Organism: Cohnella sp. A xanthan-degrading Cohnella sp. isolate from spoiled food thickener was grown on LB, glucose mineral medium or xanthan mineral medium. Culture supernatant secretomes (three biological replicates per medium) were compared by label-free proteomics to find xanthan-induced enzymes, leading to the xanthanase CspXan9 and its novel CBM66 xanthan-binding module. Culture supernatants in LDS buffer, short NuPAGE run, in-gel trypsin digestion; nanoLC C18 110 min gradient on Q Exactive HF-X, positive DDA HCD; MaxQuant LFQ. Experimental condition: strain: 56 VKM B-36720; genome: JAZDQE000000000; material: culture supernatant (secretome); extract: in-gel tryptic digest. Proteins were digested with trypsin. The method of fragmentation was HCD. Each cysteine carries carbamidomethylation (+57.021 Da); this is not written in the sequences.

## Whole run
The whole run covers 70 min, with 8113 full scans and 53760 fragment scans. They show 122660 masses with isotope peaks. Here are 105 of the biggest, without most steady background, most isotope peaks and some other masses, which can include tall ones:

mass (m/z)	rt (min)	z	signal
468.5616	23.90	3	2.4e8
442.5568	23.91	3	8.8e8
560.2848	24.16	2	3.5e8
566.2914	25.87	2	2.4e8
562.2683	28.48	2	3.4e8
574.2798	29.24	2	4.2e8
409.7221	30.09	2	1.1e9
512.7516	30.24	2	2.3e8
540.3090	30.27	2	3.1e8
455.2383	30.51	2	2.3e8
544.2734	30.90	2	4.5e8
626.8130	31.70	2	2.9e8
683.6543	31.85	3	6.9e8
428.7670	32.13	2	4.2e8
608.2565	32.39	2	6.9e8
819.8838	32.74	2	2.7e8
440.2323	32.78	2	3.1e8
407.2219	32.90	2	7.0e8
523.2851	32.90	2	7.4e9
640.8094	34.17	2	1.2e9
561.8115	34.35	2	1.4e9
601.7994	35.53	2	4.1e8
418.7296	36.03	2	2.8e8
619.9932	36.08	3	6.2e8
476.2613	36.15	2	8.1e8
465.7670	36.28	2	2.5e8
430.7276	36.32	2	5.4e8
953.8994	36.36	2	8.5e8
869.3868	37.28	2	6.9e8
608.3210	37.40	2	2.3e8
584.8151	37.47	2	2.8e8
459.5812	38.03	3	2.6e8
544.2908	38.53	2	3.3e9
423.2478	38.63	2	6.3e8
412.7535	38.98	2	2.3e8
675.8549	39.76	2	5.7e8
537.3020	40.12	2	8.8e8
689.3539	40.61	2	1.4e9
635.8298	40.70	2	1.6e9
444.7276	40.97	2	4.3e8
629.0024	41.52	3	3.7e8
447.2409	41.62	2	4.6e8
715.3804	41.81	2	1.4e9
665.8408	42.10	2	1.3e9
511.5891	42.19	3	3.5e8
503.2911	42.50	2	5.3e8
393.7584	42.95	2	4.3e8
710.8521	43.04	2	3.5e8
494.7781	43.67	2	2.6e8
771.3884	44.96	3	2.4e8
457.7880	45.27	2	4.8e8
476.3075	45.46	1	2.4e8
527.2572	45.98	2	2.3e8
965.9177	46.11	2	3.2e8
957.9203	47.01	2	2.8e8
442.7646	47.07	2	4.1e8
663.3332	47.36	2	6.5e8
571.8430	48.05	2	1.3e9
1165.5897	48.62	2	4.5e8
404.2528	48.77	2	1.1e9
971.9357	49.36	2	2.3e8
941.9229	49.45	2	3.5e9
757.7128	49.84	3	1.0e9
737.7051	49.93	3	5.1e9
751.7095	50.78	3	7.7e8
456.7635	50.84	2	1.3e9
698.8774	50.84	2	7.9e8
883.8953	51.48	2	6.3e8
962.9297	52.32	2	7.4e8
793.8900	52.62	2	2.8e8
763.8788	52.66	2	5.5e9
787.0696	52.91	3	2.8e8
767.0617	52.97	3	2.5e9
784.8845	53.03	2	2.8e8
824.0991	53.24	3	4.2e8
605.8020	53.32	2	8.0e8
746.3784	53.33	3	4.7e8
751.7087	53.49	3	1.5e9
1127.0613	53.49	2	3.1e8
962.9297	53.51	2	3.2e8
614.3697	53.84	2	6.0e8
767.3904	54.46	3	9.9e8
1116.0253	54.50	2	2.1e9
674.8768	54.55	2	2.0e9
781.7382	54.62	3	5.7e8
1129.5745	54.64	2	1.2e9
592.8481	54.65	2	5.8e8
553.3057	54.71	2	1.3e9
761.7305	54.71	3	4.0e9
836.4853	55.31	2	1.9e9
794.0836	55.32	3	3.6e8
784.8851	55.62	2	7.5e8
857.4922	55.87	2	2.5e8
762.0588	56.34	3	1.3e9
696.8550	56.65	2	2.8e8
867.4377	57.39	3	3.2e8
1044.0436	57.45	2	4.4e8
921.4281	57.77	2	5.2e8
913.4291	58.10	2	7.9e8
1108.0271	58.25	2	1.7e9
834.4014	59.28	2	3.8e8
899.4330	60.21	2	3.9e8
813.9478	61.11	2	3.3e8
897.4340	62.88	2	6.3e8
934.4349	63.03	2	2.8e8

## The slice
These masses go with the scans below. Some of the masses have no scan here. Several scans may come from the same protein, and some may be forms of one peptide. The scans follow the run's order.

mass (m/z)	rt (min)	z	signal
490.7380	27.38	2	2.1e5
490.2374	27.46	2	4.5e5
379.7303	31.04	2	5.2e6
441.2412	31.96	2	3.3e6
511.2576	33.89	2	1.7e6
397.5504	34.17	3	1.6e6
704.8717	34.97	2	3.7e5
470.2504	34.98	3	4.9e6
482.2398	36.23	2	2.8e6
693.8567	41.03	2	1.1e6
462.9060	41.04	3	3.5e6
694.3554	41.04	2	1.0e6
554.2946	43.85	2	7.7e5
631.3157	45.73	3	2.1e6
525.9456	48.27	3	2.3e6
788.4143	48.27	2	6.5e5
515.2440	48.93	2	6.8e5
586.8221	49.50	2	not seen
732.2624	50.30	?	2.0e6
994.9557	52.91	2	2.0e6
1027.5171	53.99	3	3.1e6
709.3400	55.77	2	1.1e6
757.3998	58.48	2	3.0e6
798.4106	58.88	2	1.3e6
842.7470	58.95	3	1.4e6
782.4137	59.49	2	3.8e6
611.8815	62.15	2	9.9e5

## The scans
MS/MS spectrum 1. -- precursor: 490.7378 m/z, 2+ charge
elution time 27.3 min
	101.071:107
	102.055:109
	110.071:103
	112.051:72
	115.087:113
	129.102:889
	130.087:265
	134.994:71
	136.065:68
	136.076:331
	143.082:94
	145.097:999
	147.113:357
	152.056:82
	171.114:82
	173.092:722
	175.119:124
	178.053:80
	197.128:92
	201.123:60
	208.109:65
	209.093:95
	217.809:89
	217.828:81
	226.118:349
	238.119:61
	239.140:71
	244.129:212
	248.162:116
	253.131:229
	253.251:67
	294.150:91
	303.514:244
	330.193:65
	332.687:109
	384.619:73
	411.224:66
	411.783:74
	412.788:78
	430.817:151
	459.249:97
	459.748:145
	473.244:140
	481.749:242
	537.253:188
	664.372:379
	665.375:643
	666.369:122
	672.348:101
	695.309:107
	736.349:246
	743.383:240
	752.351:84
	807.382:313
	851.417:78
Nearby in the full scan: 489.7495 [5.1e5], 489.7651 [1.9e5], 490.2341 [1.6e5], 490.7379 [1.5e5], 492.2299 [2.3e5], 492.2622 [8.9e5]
Rank 1: TAAAQGWM[Oxidation]K picked at isotope +1
Reliability: 98%
Source protein: S-layer homology domain-containing protein (KB449_32335, A0ABT6TS36, Cohnella hashimotonis)
Assignments: 101.07 -> imm Q, 129.10 -> y1-18, 130.09 -> y1-17, 145.10 -> a2, 147.11 -> y1, 173.09 -> b2, 226.12 -> b3-18, 244.13 -> b3, 294.15 -> y2, 537.25 -> y4, 672.35 -> y6-64, 736.35 -> y6, 743.38 -> y7-64, 807.38 -> y7

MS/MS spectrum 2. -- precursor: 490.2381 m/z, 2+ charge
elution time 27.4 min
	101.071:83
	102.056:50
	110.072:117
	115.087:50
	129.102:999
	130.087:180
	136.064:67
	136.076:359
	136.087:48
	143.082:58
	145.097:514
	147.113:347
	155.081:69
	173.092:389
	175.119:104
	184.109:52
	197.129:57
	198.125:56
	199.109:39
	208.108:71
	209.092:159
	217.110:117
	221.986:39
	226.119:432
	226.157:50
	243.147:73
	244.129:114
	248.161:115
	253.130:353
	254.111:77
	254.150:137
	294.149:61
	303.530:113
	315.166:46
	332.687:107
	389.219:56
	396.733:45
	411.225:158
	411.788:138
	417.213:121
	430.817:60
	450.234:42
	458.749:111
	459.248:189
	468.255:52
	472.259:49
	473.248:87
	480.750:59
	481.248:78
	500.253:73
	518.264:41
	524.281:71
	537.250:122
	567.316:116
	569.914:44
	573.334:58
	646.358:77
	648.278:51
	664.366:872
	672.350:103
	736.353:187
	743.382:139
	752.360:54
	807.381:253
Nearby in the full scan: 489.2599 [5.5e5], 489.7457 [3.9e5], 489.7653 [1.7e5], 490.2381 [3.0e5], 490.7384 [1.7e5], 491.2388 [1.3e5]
Rank 1: TAAAQGWM[Oxidation]K
Reliability: 99%
Source protein: S-layer homology domain-containing protein (KB449_32335, A0ABT6TS36, Cohnella hashimotonis)
Assignments: 101.07 -> imm Q, 129.10 -> y1-18, 130.09 -> y1-17, 145.10 -> a2, 147.11 -> y1, 155.08 -> b2-18, 173.09 -> b2, 226.12 -> b3-18, 244.13 -> b3, 294.15 -> y2, 315.17 -> b4, 473.25 -> y4-64, 537.25 -> y4, 648.28 -> y5-17, 672.35 -> y6-64, 743.38 -> y7-64, 807.38 -> y7

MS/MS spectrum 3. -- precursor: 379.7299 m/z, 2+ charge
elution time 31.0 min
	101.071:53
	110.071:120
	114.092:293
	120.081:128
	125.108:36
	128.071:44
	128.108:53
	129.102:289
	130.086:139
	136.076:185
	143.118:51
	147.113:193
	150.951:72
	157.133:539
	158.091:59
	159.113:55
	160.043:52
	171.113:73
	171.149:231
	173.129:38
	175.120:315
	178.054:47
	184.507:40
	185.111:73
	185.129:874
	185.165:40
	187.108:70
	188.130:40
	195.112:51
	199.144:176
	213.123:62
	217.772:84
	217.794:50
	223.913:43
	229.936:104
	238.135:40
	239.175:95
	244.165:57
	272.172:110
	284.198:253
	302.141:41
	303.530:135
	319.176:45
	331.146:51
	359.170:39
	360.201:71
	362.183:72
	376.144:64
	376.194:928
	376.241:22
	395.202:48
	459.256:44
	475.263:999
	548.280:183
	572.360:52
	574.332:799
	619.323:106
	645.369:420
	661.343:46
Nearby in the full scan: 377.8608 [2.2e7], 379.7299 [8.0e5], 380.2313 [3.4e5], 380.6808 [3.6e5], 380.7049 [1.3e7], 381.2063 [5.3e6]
Rank 1: LAVVGGSR
Reliability: 99%
Source protein: S-layer homology domain-containing protein (KB449_32335, A0ABT6TS36, Cohnella hashimotonis)
Assignments: 143.12 -> AV-28 internal, 157.13 -> a2, 158.09 -> y1-17, 171.11 -> AV internal, 171.15 -> VV-28 internal, 175.12 -> y1, 185.13 -> b2, 199.14 -> VV internal, 238.14 -> y5^2, 284.20 -> b3, 319.18 -> y3, 359.17 -> y4-17, 376.19 -> y4, 475.26 -> y5, 574.33 -> y6, 645.37 -> y7

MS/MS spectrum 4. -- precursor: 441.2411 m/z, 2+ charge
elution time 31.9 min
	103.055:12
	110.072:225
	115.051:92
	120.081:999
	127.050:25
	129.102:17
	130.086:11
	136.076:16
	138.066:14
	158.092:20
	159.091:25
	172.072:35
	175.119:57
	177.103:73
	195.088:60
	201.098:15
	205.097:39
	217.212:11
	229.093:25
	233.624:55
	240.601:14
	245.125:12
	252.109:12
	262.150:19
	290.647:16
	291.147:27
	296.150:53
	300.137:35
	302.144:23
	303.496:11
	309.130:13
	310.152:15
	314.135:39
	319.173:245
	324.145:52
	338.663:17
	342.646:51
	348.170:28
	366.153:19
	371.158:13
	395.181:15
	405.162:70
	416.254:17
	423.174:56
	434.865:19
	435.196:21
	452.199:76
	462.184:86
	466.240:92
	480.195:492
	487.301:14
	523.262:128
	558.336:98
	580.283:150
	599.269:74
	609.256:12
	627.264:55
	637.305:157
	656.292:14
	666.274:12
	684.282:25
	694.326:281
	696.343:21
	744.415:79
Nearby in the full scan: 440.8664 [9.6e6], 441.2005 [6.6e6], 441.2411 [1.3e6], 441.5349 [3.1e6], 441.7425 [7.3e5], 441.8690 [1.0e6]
Rank 1: HWAAAGIR
Reliability: 80%
Other possibilities: something unlisted - 20%
Source protein: S-layer homology domain-containing protein (KB449_32335, A0ABT6TS36, Cohnella hashimotonis), if the peptide is right
Assignments: 110.07 -> imm H, 158.09 -> y1-17, 159.09 -> imm W, 175.12 -> y1, 296.15 -> a2, 324.15 -> b2, 395.18 -> b3, 416.25 -> y4, 487.30 -> y5, 558.34 -> y6, 744.42 -> y7
Probable second peptide in the scan: HGGGGGGFGGGGFGSR [z=3] - 195.09 -> b2, 252.11 -> b3, 262.15 -> y2, 309.13 -> b4, 319.17 -> y3, 366.15 -> b5, 423.17 -> b6, 466.24 -> y4, 480.20 -> b7, 523.26 -> y5, 580.28 -> y6, 627.26 -> b8, 637.31 -> y7, 684.28 -> b9, 694.33 -> y8

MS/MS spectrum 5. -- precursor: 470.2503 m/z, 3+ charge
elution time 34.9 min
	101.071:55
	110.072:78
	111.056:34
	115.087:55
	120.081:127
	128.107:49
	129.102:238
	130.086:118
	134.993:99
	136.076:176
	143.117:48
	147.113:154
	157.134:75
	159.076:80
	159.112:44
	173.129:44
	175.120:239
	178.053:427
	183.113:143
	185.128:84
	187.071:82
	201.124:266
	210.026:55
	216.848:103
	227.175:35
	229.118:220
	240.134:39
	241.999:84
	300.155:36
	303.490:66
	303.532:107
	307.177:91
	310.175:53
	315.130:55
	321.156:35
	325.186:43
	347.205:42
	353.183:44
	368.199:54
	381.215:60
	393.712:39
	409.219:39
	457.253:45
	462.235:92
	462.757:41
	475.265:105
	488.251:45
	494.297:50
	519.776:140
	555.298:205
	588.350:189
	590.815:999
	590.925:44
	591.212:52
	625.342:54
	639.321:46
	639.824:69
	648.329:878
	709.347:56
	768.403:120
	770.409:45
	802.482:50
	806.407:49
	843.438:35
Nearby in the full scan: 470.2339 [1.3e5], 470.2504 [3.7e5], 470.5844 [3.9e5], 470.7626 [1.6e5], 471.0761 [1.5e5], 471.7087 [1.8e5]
Rank 1: LDAANRPYVAYR
Reliability: 99%
Source protein: S-layer homology domain-containing protein (KB449_32335, A0ABT6TS36, Cohnella hashimotonis)
Assignments: 136.08 -> imm Y, 159.08 -> DA-28 internal, 175.12 -> y1, 187.07 -> DA internal, 201.12 -> a2, 229.12 -> b2, 300.16 -> b3, 321.16 -> y2-17, 353.18 -> b4-18, 409.22 -> y3, 462.76 -> y7^2, 519.78 -> y8^2, 555.30 -> y9^2, 590.82 -> y10^2, 639.32 -> y11-18^2, 639.82 -> y11-17^2, 648.33 -> y11^2, 768.40 -> y6

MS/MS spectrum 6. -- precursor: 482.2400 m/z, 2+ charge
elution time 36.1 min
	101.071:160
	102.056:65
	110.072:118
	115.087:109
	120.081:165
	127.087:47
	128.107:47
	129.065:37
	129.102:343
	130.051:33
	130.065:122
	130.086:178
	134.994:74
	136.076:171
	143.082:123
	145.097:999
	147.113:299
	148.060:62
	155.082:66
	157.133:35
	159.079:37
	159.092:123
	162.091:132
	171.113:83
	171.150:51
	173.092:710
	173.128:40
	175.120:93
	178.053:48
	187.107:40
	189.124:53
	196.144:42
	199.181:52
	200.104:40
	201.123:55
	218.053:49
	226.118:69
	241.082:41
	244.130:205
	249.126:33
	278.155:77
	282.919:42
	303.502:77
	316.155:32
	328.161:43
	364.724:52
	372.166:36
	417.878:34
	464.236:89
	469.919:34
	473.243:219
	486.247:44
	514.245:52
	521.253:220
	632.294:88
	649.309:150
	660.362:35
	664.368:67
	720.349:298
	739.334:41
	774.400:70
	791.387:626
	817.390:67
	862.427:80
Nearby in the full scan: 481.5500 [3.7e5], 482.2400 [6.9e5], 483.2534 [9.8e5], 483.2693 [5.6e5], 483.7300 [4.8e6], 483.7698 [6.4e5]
Against scan 2, this peptide measures about 16.00 Da lighter. The peaks in common include that scan's b2, b3 and y1. Moved by the same mass: that scan's y2 to 278.16, y4 to 521.25, y7 to 791.39.
Rank 1: TAAAQGWMK
Reliability: 99%
Source protein: S-layer homology domain-containing protein (KB449_32335, A0ABT6TS36, Cohnella hashimotonis)
Assignments: 101.07 -> imm Q, 115.09 -> AA-28 internal, 129.10 -> y1-18, 130.09 -> y1-17, 143.08 -> AA internal, 145.10 -> a2, 147.11 -> y1, 155.08 -> b2-18, 159.09 -> imm W, 173.09 -> b2, 200.10 -> AQ internal, 226.12 -> b3-18, 244.13 -> b3, 278.16 -> y2, 328.16 -> AAQG internal, 372.17 -> QGW internal, 464.24 -> y3, 473.24 -> precursor-18^2, 521.25 -> y4, 632.29 -> y5-17, 649.31 -> y5, 720.35 -> y6, 791.39 -> y7, 862.43 -> y8

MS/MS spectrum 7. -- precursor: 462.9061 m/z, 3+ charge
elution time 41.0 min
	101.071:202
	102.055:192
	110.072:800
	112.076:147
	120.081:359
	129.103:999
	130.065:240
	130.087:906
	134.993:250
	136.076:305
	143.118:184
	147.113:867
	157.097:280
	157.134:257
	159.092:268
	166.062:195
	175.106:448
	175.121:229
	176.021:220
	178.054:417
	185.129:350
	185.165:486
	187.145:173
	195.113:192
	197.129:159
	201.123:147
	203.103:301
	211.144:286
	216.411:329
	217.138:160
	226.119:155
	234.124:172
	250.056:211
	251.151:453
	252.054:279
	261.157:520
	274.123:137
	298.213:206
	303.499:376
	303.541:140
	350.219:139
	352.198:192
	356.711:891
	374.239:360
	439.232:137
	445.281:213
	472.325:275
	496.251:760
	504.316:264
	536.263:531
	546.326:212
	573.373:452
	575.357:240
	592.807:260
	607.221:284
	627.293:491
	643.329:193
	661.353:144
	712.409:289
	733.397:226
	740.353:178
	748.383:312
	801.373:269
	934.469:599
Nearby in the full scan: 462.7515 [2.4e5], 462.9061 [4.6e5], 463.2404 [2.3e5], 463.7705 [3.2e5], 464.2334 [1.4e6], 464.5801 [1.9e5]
Rank 1: TTLHWSDTALNK
Reliability: 99%
Source protein: S-layer homology domain-containing protein (KB449_32335, A0ABT6TS36, Cohnella hashimotonis)
Assignments: 110.07 -> imm H, 129.10 -> y1-18, 130.09 -> y1-17, 147.11 -> y1, 159.09 -> imm W, 175.11 -> a2, 203.10 -> b2, 261.16 -> y2, 352.20 -> TLH internal, 374.24 -> y3, 445.28 -> y4, 536.26 -> y9^2, 546.33 -> y5, 592.81 -> y10^2, 643.33 -> y11^2, 661.35 -> y6, 748.38 -> y7, 934.47 -> y8

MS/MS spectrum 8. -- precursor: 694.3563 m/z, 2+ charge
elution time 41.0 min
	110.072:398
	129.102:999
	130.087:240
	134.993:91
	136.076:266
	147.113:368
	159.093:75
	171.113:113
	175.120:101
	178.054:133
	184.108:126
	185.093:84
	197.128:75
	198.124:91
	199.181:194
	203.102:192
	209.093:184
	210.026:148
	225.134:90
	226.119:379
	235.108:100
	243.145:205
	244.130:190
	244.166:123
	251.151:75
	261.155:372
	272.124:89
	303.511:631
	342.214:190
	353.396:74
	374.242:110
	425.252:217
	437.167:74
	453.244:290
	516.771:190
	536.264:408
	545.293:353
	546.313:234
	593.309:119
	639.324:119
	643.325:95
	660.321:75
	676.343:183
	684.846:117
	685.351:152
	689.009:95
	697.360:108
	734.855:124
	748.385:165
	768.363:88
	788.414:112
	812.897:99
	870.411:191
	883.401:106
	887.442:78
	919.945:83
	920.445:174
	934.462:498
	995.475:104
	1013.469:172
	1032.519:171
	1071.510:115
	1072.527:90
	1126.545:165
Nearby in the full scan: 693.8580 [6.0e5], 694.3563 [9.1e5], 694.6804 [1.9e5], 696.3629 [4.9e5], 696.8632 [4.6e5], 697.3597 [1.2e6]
Rank 1: TTLHWSDTALNK picked at isotope +1
Reliability: 99%
Source protein: S-layer homology domain-containing protein (KB449_32335, A0ABT6TS36, Cohnella hashimotonis)
Assignments: 110.07 -> imm H, 129.10 -> y1-18, 130.09 -> y1-17, 147.11 -> y1, 159.09 -> imm W, 185.09 -> b2-18, 203.10 -> b2, 243.15 -> y2-18, 244.13 -> y2-17, 261.16 -> y2, 374.24 -> y3, 425.25 -> a4, 453.24 -> b4, 536.26 -> y9^2, 639.32 -> b5, 643.33 -> y11^2, 684.85 -> precursor-18^2, 685.35 -> precursor-17^2, 748.39 -> y7, 934.46 -> y8, 995.48 -> b9-18, 1013.47 -> b9, 1071.51 -> y9, 1126.55 -> b10

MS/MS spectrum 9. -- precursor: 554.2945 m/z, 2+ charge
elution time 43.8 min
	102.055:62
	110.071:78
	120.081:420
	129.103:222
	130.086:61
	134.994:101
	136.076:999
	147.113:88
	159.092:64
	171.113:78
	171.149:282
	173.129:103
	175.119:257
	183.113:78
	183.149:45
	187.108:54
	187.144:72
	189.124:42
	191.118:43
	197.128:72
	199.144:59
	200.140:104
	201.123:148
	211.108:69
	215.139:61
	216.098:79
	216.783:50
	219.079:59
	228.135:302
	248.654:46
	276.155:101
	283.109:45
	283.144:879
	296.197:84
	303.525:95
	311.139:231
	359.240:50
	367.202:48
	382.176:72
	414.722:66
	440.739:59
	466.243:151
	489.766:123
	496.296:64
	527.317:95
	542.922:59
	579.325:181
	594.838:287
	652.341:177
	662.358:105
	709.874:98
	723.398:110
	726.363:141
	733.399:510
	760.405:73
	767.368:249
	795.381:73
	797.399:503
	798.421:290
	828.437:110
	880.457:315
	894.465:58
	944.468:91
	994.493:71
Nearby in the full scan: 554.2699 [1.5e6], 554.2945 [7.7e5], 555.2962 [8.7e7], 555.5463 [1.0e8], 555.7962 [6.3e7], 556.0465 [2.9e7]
Rank 1: LNIDSNYIR
Reliability: 99%
Source protein: Galactose-1-phosphate uridylyltransferase (galT, A0ABT6TL30, Cohnella hashimotonis)
Assignments: 136.08 -> imm Y, 175.12 -> y1, 200.14 -> a2, 211.11 -> b2-17, 228.14 -> b2, 652.34 -> y5, 767.37 -> y6, 880.46 -> y7, 994.49 -> y8
Probable second peptide in the scan: YFAM[Oxidation]LYQR [z=2] - 311.14 -> b2, 382.18 -> b3, 466.24 -> y3, 579.33 -> y4, 726.36 -> y5, 797.40 -> y6, 944.47 -> y7

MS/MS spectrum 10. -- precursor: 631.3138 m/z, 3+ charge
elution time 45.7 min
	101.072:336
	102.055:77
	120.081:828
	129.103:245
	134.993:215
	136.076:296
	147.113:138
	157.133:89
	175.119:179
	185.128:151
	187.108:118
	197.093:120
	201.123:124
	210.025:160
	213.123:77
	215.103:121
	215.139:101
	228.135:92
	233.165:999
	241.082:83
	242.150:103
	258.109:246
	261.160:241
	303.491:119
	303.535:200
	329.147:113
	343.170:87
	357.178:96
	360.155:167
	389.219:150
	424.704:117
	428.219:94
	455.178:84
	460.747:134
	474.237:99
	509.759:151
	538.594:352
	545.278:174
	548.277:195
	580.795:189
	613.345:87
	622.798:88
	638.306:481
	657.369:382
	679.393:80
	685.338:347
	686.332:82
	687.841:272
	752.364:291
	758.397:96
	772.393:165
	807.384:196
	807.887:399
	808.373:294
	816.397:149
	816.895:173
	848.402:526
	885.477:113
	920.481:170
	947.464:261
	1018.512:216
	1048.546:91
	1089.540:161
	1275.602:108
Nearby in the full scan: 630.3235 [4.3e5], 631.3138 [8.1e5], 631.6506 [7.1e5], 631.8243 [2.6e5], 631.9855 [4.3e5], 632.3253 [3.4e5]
Rank 1: FLQEVDAAAVYHNASTR
Reliability: 99%
Source protein: Gamma-glutamyl phosphate reductase (proA, A0A3D9IAP2, Cohnella phaseoli)
Assignments: 101.07 -> imm Q, 102.06 -> imm E, 120.08 -> imm F, 136.08 -> imm Y, 175.12 -> y1, 187.11 -> VD-28 internal, 215.10 -> VD internal, 233.17 -> a2, 242.15 -> LQ internal, 258.11 -> QE internal, 261.16 -> b2, 329.15 -> DAAA internal, 343.17 -> y6^2, 357.18 -> QEV internal, 389.22 -> b3, 424.70 -> y7^2, 474.24 -> y8^2, 509.76 -> y9^2, 545.28 -> y10^2, 548.28 -> y5, 580.80 -> y11^2, 638.31 -> y12^2, 685.34 -> y6, 687.84 -> y13^2, 752.36 -> y14^2, 807.38 -> y15-18^2, 807.89 -> y15-17^2, 816.40 -> y15^2, 816.90 -> y15^2 13C, 848.40 -> y7, 947.46 -> y8, 1018.51 -> y9, 1089.54 -> y10, 1275.60 -> y12

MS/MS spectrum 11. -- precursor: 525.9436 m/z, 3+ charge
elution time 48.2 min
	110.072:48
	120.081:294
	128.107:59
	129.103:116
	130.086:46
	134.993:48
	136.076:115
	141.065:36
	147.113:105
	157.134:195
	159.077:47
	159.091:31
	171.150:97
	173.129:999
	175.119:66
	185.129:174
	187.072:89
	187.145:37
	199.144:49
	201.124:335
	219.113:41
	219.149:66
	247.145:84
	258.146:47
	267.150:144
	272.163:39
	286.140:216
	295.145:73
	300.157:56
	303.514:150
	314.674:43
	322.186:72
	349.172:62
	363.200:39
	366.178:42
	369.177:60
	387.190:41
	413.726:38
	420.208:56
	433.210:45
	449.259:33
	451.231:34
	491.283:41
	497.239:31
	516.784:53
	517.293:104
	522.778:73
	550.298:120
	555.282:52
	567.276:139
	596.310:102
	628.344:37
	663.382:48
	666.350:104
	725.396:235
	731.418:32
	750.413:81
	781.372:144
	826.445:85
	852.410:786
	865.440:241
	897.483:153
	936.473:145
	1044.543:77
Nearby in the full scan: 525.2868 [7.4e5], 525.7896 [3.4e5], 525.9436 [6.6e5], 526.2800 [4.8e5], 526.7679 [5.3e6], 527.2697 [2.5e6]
Rank 1: ADVVFFATPHGVSTK
Reliability: 99%
Source protein: N-acetyl-gamma-glutamyl-phosphate reductase (argC, A0ABT6TU42, Cohnella hashimotonis)
Assignments: 110.07 -> imm H, 120.08 -> imm F, 129.10 -> y1-18, 130.09 -> y1-17, 147.11 -> y1, 159.08 -> a2, 187.07 -> b2, 258.15 -> a3, 286.14 -> b3, 314.67 -> y6^2, 363.20 -> y7^2, 413.73 -> y8^2, 491.28 -> y5, 522.78 -> y10^2, 596.31 -> y11^2, 628.34 -> y6, 725.40 -> y7, 826.45 -> y8, 897.48 -> y9, 1044.54 -> y10

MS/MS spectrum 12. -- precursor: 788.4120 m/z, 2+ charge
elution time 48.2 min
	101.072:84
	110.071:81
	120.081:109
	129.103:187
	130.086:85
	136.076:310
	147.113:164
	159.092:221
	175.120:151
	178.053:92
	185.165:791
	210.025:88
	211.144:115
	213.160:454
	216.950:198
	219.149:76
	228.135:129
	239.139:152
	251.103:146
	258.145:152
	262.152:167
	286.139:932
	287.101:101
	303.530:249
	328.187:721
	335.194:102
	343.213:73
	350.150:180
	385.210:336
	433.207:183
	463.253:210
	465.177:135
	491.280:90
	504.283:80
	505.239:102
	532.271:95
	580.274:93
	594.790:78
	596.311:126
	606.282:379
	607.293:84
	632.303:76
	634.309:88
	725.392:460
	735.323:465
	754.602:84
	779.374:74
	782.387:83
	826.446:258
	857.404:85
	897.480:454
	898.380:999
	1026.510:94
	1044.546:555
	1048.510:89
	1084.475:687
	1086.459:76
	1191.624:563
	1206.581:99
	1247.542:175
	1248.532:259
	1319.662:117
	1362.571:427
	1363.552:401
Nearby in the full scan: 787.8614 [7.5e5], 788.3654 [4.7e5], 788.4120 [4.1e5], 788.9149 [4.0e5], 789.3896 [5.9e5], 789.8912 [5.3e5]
Same neutral mass as scan 11, at another charge and at about the same time. The peaks in common include that scan's b3, y1, y5, y7, y8, y9, y10 and y11^2.
Rank 1: ADVVFFATPHGVSTK
Reliability: 99%
Source protein: N-acetyl-gamma-glutamyl-phosphate reductase (argC, A0ABT6TU42, Cohnella hashimotonis)
Assignments: 110.07 -> imm H, 120.08 -> imm F, 129.10 -> y1-18, 130.09 -> y1-17, 147.11 -> y1, 258.15 -> a3, 286.14 -> b3, 335.19 -> y3, 385.21 -> b4, 491.28 -> y5, 504.28 -> a5, 532.27 -> b5, 596.31 -> y11^2, 725.39 -> y7, 826.45 -> y8, 897.48 -> y9, 1044.55 -> y10, 1191.62 -> y11
Probable second peptide in the scan: VLDYWYETNESR [z=2] - 175.12 -> y1, 213.16 -> b2, 262.15 -> y2, 328.19 -> b3, 505.24 -> y4, 606.28 -> y5, 735.32 -> y6, 1084.48 -> y8

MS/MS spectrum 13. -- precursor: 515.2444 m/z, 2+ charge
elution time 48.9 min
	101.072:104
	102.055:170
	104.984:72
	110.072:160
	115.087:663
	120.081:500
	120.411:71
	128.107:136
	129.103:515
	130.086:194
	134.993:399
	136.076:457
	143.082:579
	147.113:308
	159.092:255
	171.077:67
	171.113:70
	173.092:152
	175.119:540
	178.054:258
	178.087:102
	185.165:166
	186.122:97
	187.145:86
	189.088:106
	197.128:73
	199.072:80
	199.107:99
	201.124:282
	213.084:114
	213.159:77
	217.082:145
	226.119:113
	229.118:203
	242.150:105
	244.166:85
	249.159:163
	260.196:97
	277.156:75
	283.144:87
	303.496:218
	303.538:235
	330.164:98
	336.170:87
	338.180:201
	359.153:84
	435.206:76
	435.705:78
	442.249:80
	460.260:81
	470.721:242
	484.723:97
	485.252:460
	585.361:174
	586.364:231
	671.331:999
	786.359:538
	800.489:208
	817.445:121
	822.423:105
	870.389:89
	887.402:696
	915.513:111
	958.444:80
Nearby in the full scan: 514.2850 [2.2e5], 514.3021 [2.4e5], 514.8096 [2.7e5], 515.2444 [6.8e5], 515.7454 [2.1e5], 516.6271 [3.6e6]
Rank 1: AATDWFYR
Reliability: 99%
Source protein: Galactose-1-phosphate uridylyltransferase (galT, A0ABT6TL30, Cohnella hashimotonis)
Assignments: 115.09 -> a2, 120.08 -> imm F, 136.08 -> imm Y, 143.08 -> b2, 159.09 -> imm W, 173.09 -> AT internal, 175.12 -> y1, 189.09 -> TD-28 internal, 199.07 -> TD-18 internal, 217.08 -> TD internal, 226.12 -> b3-18, 336.17 -> y4^2, 338.18 -> y2, 359.15 -> b4, 435.21 -> y6-18^2, 435.71 -> y6-18^2 13C, 470.72 -> y7-18^2, 485.25 -> y3, 671.33 -> y4, 786.36 -> y5, 887.40 -> y6, 958.44 -> y7

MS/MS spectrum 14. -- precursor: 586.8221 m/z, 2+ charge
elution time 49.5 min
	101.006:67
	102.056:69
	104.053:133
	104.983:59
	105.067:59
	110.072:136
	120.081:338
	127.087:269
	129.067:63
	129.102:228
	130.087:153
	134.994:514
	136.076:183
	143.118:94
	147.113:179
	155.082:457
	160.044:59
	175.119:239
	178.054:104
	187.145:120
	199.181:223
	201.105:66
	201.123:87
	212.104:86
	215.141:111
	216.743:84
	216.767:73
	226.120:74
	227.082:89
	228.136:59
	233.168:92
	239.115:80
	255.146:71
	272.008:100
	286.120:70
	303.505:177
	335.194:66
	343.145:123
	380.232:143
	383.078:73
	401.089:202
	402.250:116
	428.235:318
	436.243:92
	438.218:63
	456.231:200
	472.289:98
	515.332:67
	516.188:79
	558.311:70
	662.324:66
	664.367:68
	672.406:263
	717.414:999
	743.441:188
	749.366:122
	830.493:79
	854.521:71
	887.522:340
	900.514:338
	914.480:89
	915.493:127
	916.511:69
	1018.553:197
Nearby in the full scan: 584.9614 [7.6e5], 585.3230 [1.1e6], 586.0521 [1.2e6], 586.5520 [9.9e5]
Rank 1: GPMGLPALTSTK
Reliability: 99%
Source protein: Gamma-glutamyl phosphate reductase (proA, A0A3D9IAP2, Cohnella phaseoli)
Assignments: 104.05 -> imm M, 127.09 -> a2, 129.10 -> y1-18, 130.09 -> y1-17, 147.11 -> y1, 155.08 -> b2, 286.12 -> b3, 335.19 -> y3, 343.15 -> b4, 428.24 -> a5, 436.24 -> y4, 438.22 -> b5-18, 456.23 -> b5, 558.31 -> y11^2, 717.41 -> y7, 830.49 -> y8, 887.52 -> y9, 1018.55 -> y10

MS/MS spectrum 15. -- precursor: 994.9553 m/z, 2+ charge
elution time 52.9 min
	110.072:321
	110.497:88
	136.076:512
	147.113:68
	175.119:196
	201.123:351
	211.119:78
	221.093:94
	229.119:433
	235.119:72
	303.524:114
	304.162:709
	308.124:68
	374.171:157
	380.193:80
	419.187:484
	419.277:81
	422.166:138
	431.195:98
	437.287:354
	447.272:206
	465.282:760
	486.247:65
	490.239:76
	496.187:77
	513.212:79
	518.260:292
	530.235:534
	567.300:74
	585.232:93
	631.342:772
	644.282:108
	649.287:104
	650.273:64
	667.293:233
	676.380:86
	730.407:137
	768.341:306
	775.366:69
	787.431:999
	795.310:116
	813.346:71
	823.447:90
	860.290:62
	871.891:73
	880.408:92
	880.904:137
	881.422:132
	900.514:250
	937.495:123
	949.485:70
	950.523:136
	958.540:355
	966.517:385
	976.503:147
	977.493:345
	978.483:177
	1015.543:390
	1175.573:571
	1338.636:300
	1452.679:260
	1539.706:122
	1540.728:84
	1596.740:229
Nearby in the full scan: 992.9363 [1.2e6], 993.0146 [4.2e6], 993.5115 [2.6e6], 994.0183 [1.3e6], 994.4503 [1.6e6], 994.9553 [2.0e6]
Rank 1: EVYGSNYCDIGVLVDER picked at isotope +1
Reliability: 99%
Source protein: N-acetyl-gamma-glutamyl-phosphate reductase (argC, A0ABT6TU42, Cohnella hashimotonis)
Assignments: 136.08 -> imm Y, 175.12 -> y1, 201.12 -> a2, 221.09 -> YG internal, 229.12 -> b2, 304.16 -> y2, 308.12 -> YGS internal, 374.17 -> b3-18, 419.19 -> y3, 422.17 -> YGSN internal, 431.20 -> b4-18, 518.26 -> y4, 631.34 -> y5, 650.27 -> b6, 730.41 -> y6, 787.43 -> y7, 813.35 -> b7, 871.89 -> y15-17^2, 880.41 -> y15^2, 880.90 -> y15^2 13C, 900.51 -> y8, 1015.54 -> y9, 1175.57 -> y10, 1338.64 -> y11, 1452.68 -> y12, 1539.71 -> y13, 1596.74 -> y14

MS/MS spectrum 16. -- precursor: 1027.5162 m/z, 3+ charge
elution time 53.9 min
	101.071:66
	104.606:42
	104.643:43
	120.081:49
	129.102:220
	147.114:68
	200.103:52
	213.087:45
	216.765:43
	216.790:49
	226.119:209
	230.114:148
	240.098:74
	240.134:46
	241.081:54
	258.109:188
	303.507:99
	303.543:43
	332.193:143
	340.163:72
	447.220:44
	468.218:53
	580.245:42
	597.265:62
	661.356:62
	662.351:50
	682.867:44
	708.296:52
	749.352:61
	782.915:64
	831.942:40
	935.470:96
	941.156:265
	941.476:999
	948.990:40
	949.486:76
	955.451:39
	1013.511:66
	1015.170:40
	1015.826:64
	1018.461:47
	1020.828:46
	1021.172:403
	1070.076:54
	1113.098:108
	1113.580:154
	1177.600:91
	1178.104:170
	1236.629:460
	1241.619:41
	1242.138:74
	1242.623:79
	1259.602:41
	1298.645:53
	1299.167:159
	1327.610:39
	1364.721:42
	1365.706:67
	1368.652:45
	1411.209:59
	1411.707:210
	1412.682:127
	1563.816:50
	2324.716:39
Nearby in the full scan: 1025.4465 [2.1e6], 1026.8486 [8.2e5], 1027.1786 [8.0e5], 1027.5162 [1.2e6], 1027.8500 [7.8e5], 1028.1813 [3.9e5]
Rank 1: unidentified

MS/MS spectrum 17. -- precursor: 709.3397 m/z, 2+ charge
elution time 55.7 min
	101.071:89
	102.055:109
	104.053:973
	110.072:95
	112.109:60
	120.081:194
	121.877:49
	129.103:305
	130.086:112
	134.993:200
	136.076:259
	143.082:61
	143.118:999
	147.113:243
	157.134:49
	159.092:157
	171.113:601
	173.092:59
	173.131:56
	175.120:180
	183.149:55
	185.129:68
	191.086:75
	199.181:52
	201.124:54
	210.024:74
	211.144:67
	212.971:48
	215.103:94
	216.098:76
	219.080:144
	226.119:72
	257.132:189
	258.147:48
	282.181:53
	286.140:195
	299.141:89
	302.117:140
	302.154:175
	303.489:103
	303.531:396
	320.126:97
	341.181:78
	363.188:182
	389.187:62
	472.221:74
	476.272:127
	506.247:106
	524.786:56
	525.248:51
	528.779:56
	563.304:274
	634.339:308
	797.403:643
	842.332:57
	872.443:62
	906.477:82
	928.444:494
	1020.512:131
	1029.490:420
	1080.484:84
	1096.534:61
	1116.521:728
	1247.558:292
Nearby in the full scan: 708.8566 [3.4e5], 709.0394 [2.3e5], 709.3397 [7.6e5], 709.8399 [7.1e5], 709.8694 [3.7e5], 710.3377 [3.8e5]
Rank 1: GIMSTMYASLTDK
Reliability: 99%
Source protein: N-acetyl-gamma-glutamyl-phosphate reductase (argC, A0ABT6TU42, Cohnella hashimotonis)
Assignments: 104.05 -> imm M, 129.10 -> y1-18, 130.09 -> y1-17, 136.08 -> imm Y, 143.12 -> a2, 147.11 -> y1, 171.11 -> b2, 191.09 -> MS-28 internal, 201.12 -> SL internal, 219.08 -> MS internal, 302.12 -> MST-18 internal, 302.15 -> b3, 320.13 -> MST internal, 363.19 -> y3, 389.19 -> b4, 472.22 -> b5-18, 476.27 -> y4, 506.25 -> y9-18^2, 563.30 -> y5, 634.34 -> y6, 797.40 -> y7, 928.44 -> y8, 1029.49 -> y9, 1116.52 -> y10, 1247.56 -> y11

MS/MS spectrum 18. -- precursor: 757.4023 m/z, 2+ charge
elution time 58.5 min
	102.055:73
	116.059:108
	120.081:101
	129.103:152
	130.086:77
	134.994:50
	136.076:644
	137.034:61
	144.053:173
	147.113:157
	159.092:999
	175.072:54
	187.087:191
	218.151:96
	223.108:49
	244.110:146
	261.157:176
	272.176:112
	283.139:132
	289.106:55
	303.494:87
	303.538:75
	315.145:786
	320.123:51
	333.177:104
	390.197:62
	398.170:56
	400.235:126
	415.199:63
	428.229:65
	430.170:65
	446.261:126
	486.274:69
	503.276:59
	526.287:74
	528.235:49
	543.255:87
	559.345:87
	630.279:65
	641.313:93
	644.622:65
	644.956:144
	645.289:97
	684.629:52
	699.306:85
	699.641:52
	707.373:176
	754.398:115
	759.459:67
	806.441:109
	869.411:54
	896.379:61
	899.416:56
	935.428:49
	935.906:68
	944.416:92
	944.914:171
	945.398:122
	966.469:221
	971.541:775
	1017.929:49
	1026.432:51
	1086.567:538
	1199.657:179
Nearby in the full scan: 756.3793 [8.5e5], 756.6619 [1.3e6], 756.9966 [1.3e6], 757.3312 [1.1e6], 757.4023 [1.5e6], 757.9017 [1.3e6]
Rank 1: AGWIDPN[Deamidated]SIIIDAK
Reliability: 98%
Source protein: a variant or close relative of N-acetyl-gamma-glutamyl-phosphate reductase (argC, A0ABT6TU42, Cohnella hashimotonis)
Assignments: 129.10 -> y1-18, 130.09 -> y1-17, 147.11 -> y1, 159.09 -> imm W, 218.15 -> y2, 244.11 -> GW internal, 315.15 -> b3, 333.18 -> y3, 400.24 -> a4, 415.20 -> WID internal, 428.23 -> b4, 446.26 -> y4, 486.27 -> y9^2, 526.29 -> PN[Deamidated]SII internal, 543.26 -> b5, 559.35 -> y5, 759.46 -> y7, 971.54 -> y9, 1086.57 -> y10, 1199.66 -> y11

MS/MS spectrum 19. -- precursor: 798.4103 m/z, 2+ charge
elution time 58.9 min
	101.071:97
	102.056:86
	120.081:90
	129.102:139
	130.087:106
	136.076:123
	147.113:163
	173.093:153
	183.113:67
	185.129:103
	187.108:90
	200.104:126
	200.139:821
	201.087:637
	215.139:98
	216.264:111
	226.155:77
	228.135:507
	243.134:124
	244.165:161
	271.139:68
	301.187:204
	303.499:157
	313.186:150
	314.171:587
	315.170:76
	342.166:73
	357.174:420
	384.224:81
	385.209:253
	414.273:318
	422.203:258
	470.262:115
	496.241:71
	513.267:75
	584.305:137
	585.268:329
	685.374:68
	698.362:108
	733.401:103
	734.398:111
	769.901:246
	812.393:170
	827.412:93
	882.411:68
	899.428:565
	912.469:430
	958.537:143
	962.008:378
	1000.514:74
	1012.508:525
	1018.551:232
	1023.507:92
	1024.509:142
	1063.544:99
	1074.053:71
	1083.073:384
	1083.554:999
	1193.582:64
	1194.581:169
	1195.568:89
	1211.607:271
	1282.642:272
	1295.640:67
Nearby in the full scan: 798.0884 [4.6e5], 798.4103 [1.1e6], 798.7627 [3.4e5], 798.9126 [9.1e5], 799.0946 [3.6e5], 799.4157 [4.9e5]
Rank 1: AELAQALSNLYGW[Dioxidation]K
Reliability: 90%
Source protein: S-layer homology domain-containing protein (KB449_32335, A0ABT6TS36, Cohnella hashimotonis)
Assignments: 101.07 -> imm Q, 102.06 -> imm E, 129.10 -> y1-18, 130.09 -> y1-17, 136.08 -> imm Y, 147.11 -> y1, 173.09 -> a2, 185.13 -> LA internal, 200.10 -> AQ internal, 200.14 -> NL-28 internal, 201.09 -> b2, 215.14 -> EL-28 internal, 228.14 -> NL internal, 243.13 -> EL internal, 271.14 -> AQA internal, 313.19 -> LAQ internal, 314.17 -> b3, 384.22 -> LAQA internal, 385.21 -> b4, 422.20 -> y3, 496.24 -> b5-17, 513.27 -> b5, 584.31 -> b6, 585.27 -> y4, 812.39 -> y6, 899.43 -> y7, 1012.51 -> y8, 1083.55 -> y9, 1194.58 -> y10-17, 1211.61 -> y10, 1282.64 -> y11

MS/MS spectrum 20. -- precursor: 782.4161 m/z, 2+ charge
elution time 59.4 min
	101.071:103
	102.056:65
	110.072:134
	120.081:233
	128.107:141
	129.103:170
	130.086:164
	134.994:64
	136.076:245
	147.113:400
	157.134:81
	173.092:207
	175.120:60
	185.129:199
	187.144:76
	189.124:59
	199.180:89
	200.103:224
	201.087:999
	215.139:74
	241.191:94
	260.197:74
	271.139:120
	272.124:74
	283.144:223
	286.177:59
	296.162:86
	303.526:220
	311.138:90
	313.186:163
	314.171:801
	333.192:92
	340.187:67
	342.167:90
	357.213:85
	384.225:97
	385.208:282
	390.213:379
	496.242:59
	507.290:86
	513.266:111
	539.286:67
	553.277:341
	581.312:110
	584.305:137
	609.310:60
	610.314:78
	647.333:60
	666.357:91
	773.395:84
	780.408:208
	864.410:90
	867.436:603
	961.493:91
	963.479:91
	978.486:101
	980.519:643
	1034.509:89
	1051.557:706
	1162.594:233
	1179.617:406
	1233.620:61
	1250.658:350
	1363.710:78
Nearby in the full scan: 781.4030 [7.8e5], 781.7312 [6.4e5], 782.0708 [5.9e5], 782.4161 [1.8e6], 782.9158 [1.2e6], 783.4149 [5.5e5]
Relative to scan 19, this peptide measures about 31.99 Da lighter. The peaks in common include scan 19's b2, b3, b4, b5, b6 and y1. Shifted by that mass: that scan's y3 to 390.21, y4 to 553.28, y6 to 780.41, y7 to 867.44, y8 to 980.52.
Rank 1: AELAQALSNLYGWK
Reliability: 99%
Source protein: S-layer homology domain-containing protein (KB449_32335, A0ABT6TS36, Cohnella hashimotonis)
Assignments: 101.07 -> imm Q, 102.06 -> imm E, 129.10 -> y1-18, 130.09 -> y1-17, 136.08 -> imm Y, 147.11 -> y1, 157.13 -> LA-28 internal, 173.09 -> a2, 185.13 -> LA internal, 200.10 -> AQ internal, 201.09 -> b2, 271.14 -> AQA internal, 286.18 -> a3, 296.16 -> b3-18, 313.19 -> LAQ internal, 314.17 -> b3, 333.19 -> y2, 357.21 -> a4, 384.23 -> LAQA internal, 385.21 -> b4, 390.21 -> y3, 496.24 -> b5-17, 513.27 -> b5, 553.28 -> y4, 581.31 -> y10-18^2, 584.31 -> b6, 666.36 -> y5, 780.41 -> y6, 867.44 -> y7, 980.52 -> y8, 1051.56 -> y9, 1162.59 -> y10-17, 1179.62 -> y10, 1233.62 -> y11-17, 1250.66 -> y11

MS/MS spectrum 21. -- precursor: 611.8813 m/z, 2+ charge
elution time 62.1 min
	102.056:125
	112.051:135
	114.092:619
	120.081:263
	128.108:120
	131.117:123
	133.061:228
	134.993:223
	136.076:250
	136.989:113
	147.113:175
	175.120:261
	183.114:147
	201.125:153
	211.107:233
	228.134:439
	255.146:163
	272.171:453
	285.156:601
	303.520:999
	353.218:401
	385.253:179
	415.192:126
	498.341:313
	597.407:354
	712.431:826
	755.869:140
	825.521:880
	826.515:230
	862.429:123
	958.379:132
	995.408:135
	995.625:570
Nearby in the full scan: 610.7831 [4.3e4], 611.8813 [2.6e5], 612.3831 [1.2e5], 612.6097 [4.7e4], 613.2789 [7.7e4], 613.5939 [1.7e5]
Rank 1: LNGLLDVIIPR
Reliability: 99%
Source protein: Gamma-glutamyl phosphate reductase (proA, A0A3D9IAP2, Cohnella phaseoli)
Assignments: 175.12 -> y1, 211.11 -> b2-17, 228.13 -> b2, 255.15 -> y2-17, 272.17 -> y2, 285.16 -> b3, 385.25 -> y3, 498.34 -> y4, 597.41 -> y5, 712.43 -> y6, 825.52 -> y7, 995.63 -> y9

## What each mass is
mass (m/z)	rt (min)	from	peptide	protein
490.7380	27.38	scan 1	TAAAQGWM[Oxidation]K picked at isotope +1	S-layer homology domain-containing protein (A0ABT6TS36)
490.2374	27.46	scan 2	TAAAQGWM[Oxidation]K	S-layer homology domain-containing protein (A0ABT6TS36)
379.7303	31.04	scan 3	LAVVGGSR	S-layer homology domain-containing protein (A0ABT6TS36)
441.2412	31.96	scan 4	HWAAAGIR (uncertain)	S-layer homology domain-containing protein (A0ABT6TS36), if the peptide is right
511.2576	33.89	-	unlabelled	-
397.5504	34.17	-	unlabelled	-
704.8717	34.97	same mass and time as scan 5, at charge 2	LDAANRPYVAYR	S-layer homology domain-containing protein (A0ABT6TS36)
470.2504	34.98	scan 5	LDAANRPYVAYR	S-layer homology domain-containing protein (A0ABT6TS36)
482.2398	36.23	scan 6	TAAAQGWMK	S-layer homology domain-containing protein (A0ABT6TS36)
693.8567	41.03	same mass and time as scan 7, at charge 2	TTLHWSDTALNK	S-layer homology domain-containing protein (A0ABT6TS36)
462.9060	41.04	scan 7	TTLHWSDTALNK	S-layer homology domain-containing protein (A0ABT6TS36)
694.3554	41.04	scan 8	TTLHWSDTALNK picked at isotope +1	S-layer homology domain-containing protein (A0ABT6TS36)
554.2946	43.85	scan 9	LNIDSNYIR	galT
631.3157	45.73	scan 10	FLQEVDAAAVYHNASTR	proA
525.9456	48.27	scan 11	ADVVFFATPHGVSTK	argC
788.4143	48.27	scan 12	ADVVFFATPHGVSTK	argC
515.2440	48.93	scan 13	AATDWFYR	galT
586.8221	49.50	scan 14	GPMGLPALTSTK	proA
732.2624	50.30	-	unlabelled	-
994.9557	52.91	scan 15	EVYGSNYCDIGVLVDER picked at isotope +1	argC
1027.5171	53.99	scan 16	unlabelled	-
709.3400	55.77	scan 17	GIMSTMYASLTDK	argC
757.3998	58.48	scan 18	AGWIDPN[Deamidated]SIIIDAK	a variant or close relative of argC
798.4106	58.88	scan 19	AELAQALSNLYGW[Dioxidation]K	S-layer homology domain-containing protein (A0ABT6TS36)
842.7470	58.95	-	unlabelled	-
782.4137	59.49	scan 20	AELAQALSNLYGWK	S-layer homology domain-containing protein (A0ABT6TS36)
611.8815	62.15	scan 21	LNGLLDVIIPR	proA

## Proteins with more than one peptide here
- Scans 1, 2, 3, 5, 6, 7, 8, 19 and 20: 5 peptides of S-layer homology domain-containing protein (KB449_32335, A0ABT6TS36, Cohnella hashimotonis). These scans cover residues 446-457, 748-755, 981-992, 1152-1160 and 1176-1189 of its 1294 residues. Scan 4 may belong here too.
- Scans 9 and 13: 2 peptides of Galactose-1-phosphate uridylyltransferase (galT, A0ABT6TL30, Cohnella hashimotonis). These scans cover residues 118-134 of its 528 residues.
- Scans 10, 14 and 21: 3 peptides of Gamma-glutamyl phosphate reductase (proA, A0A3D9IAP2, Cohnella phaseoli). These scans cover residues 192-202, 353-369 and 393-404 of its 415 residues.
- Scans 11, 12, 15, 17 and 18: 4 peptides of N-acetyl-gamma-glutamyl-phosphate reductase (argC, A0ABT6TU42, Cohnella hashimotonis) or of its close relatives.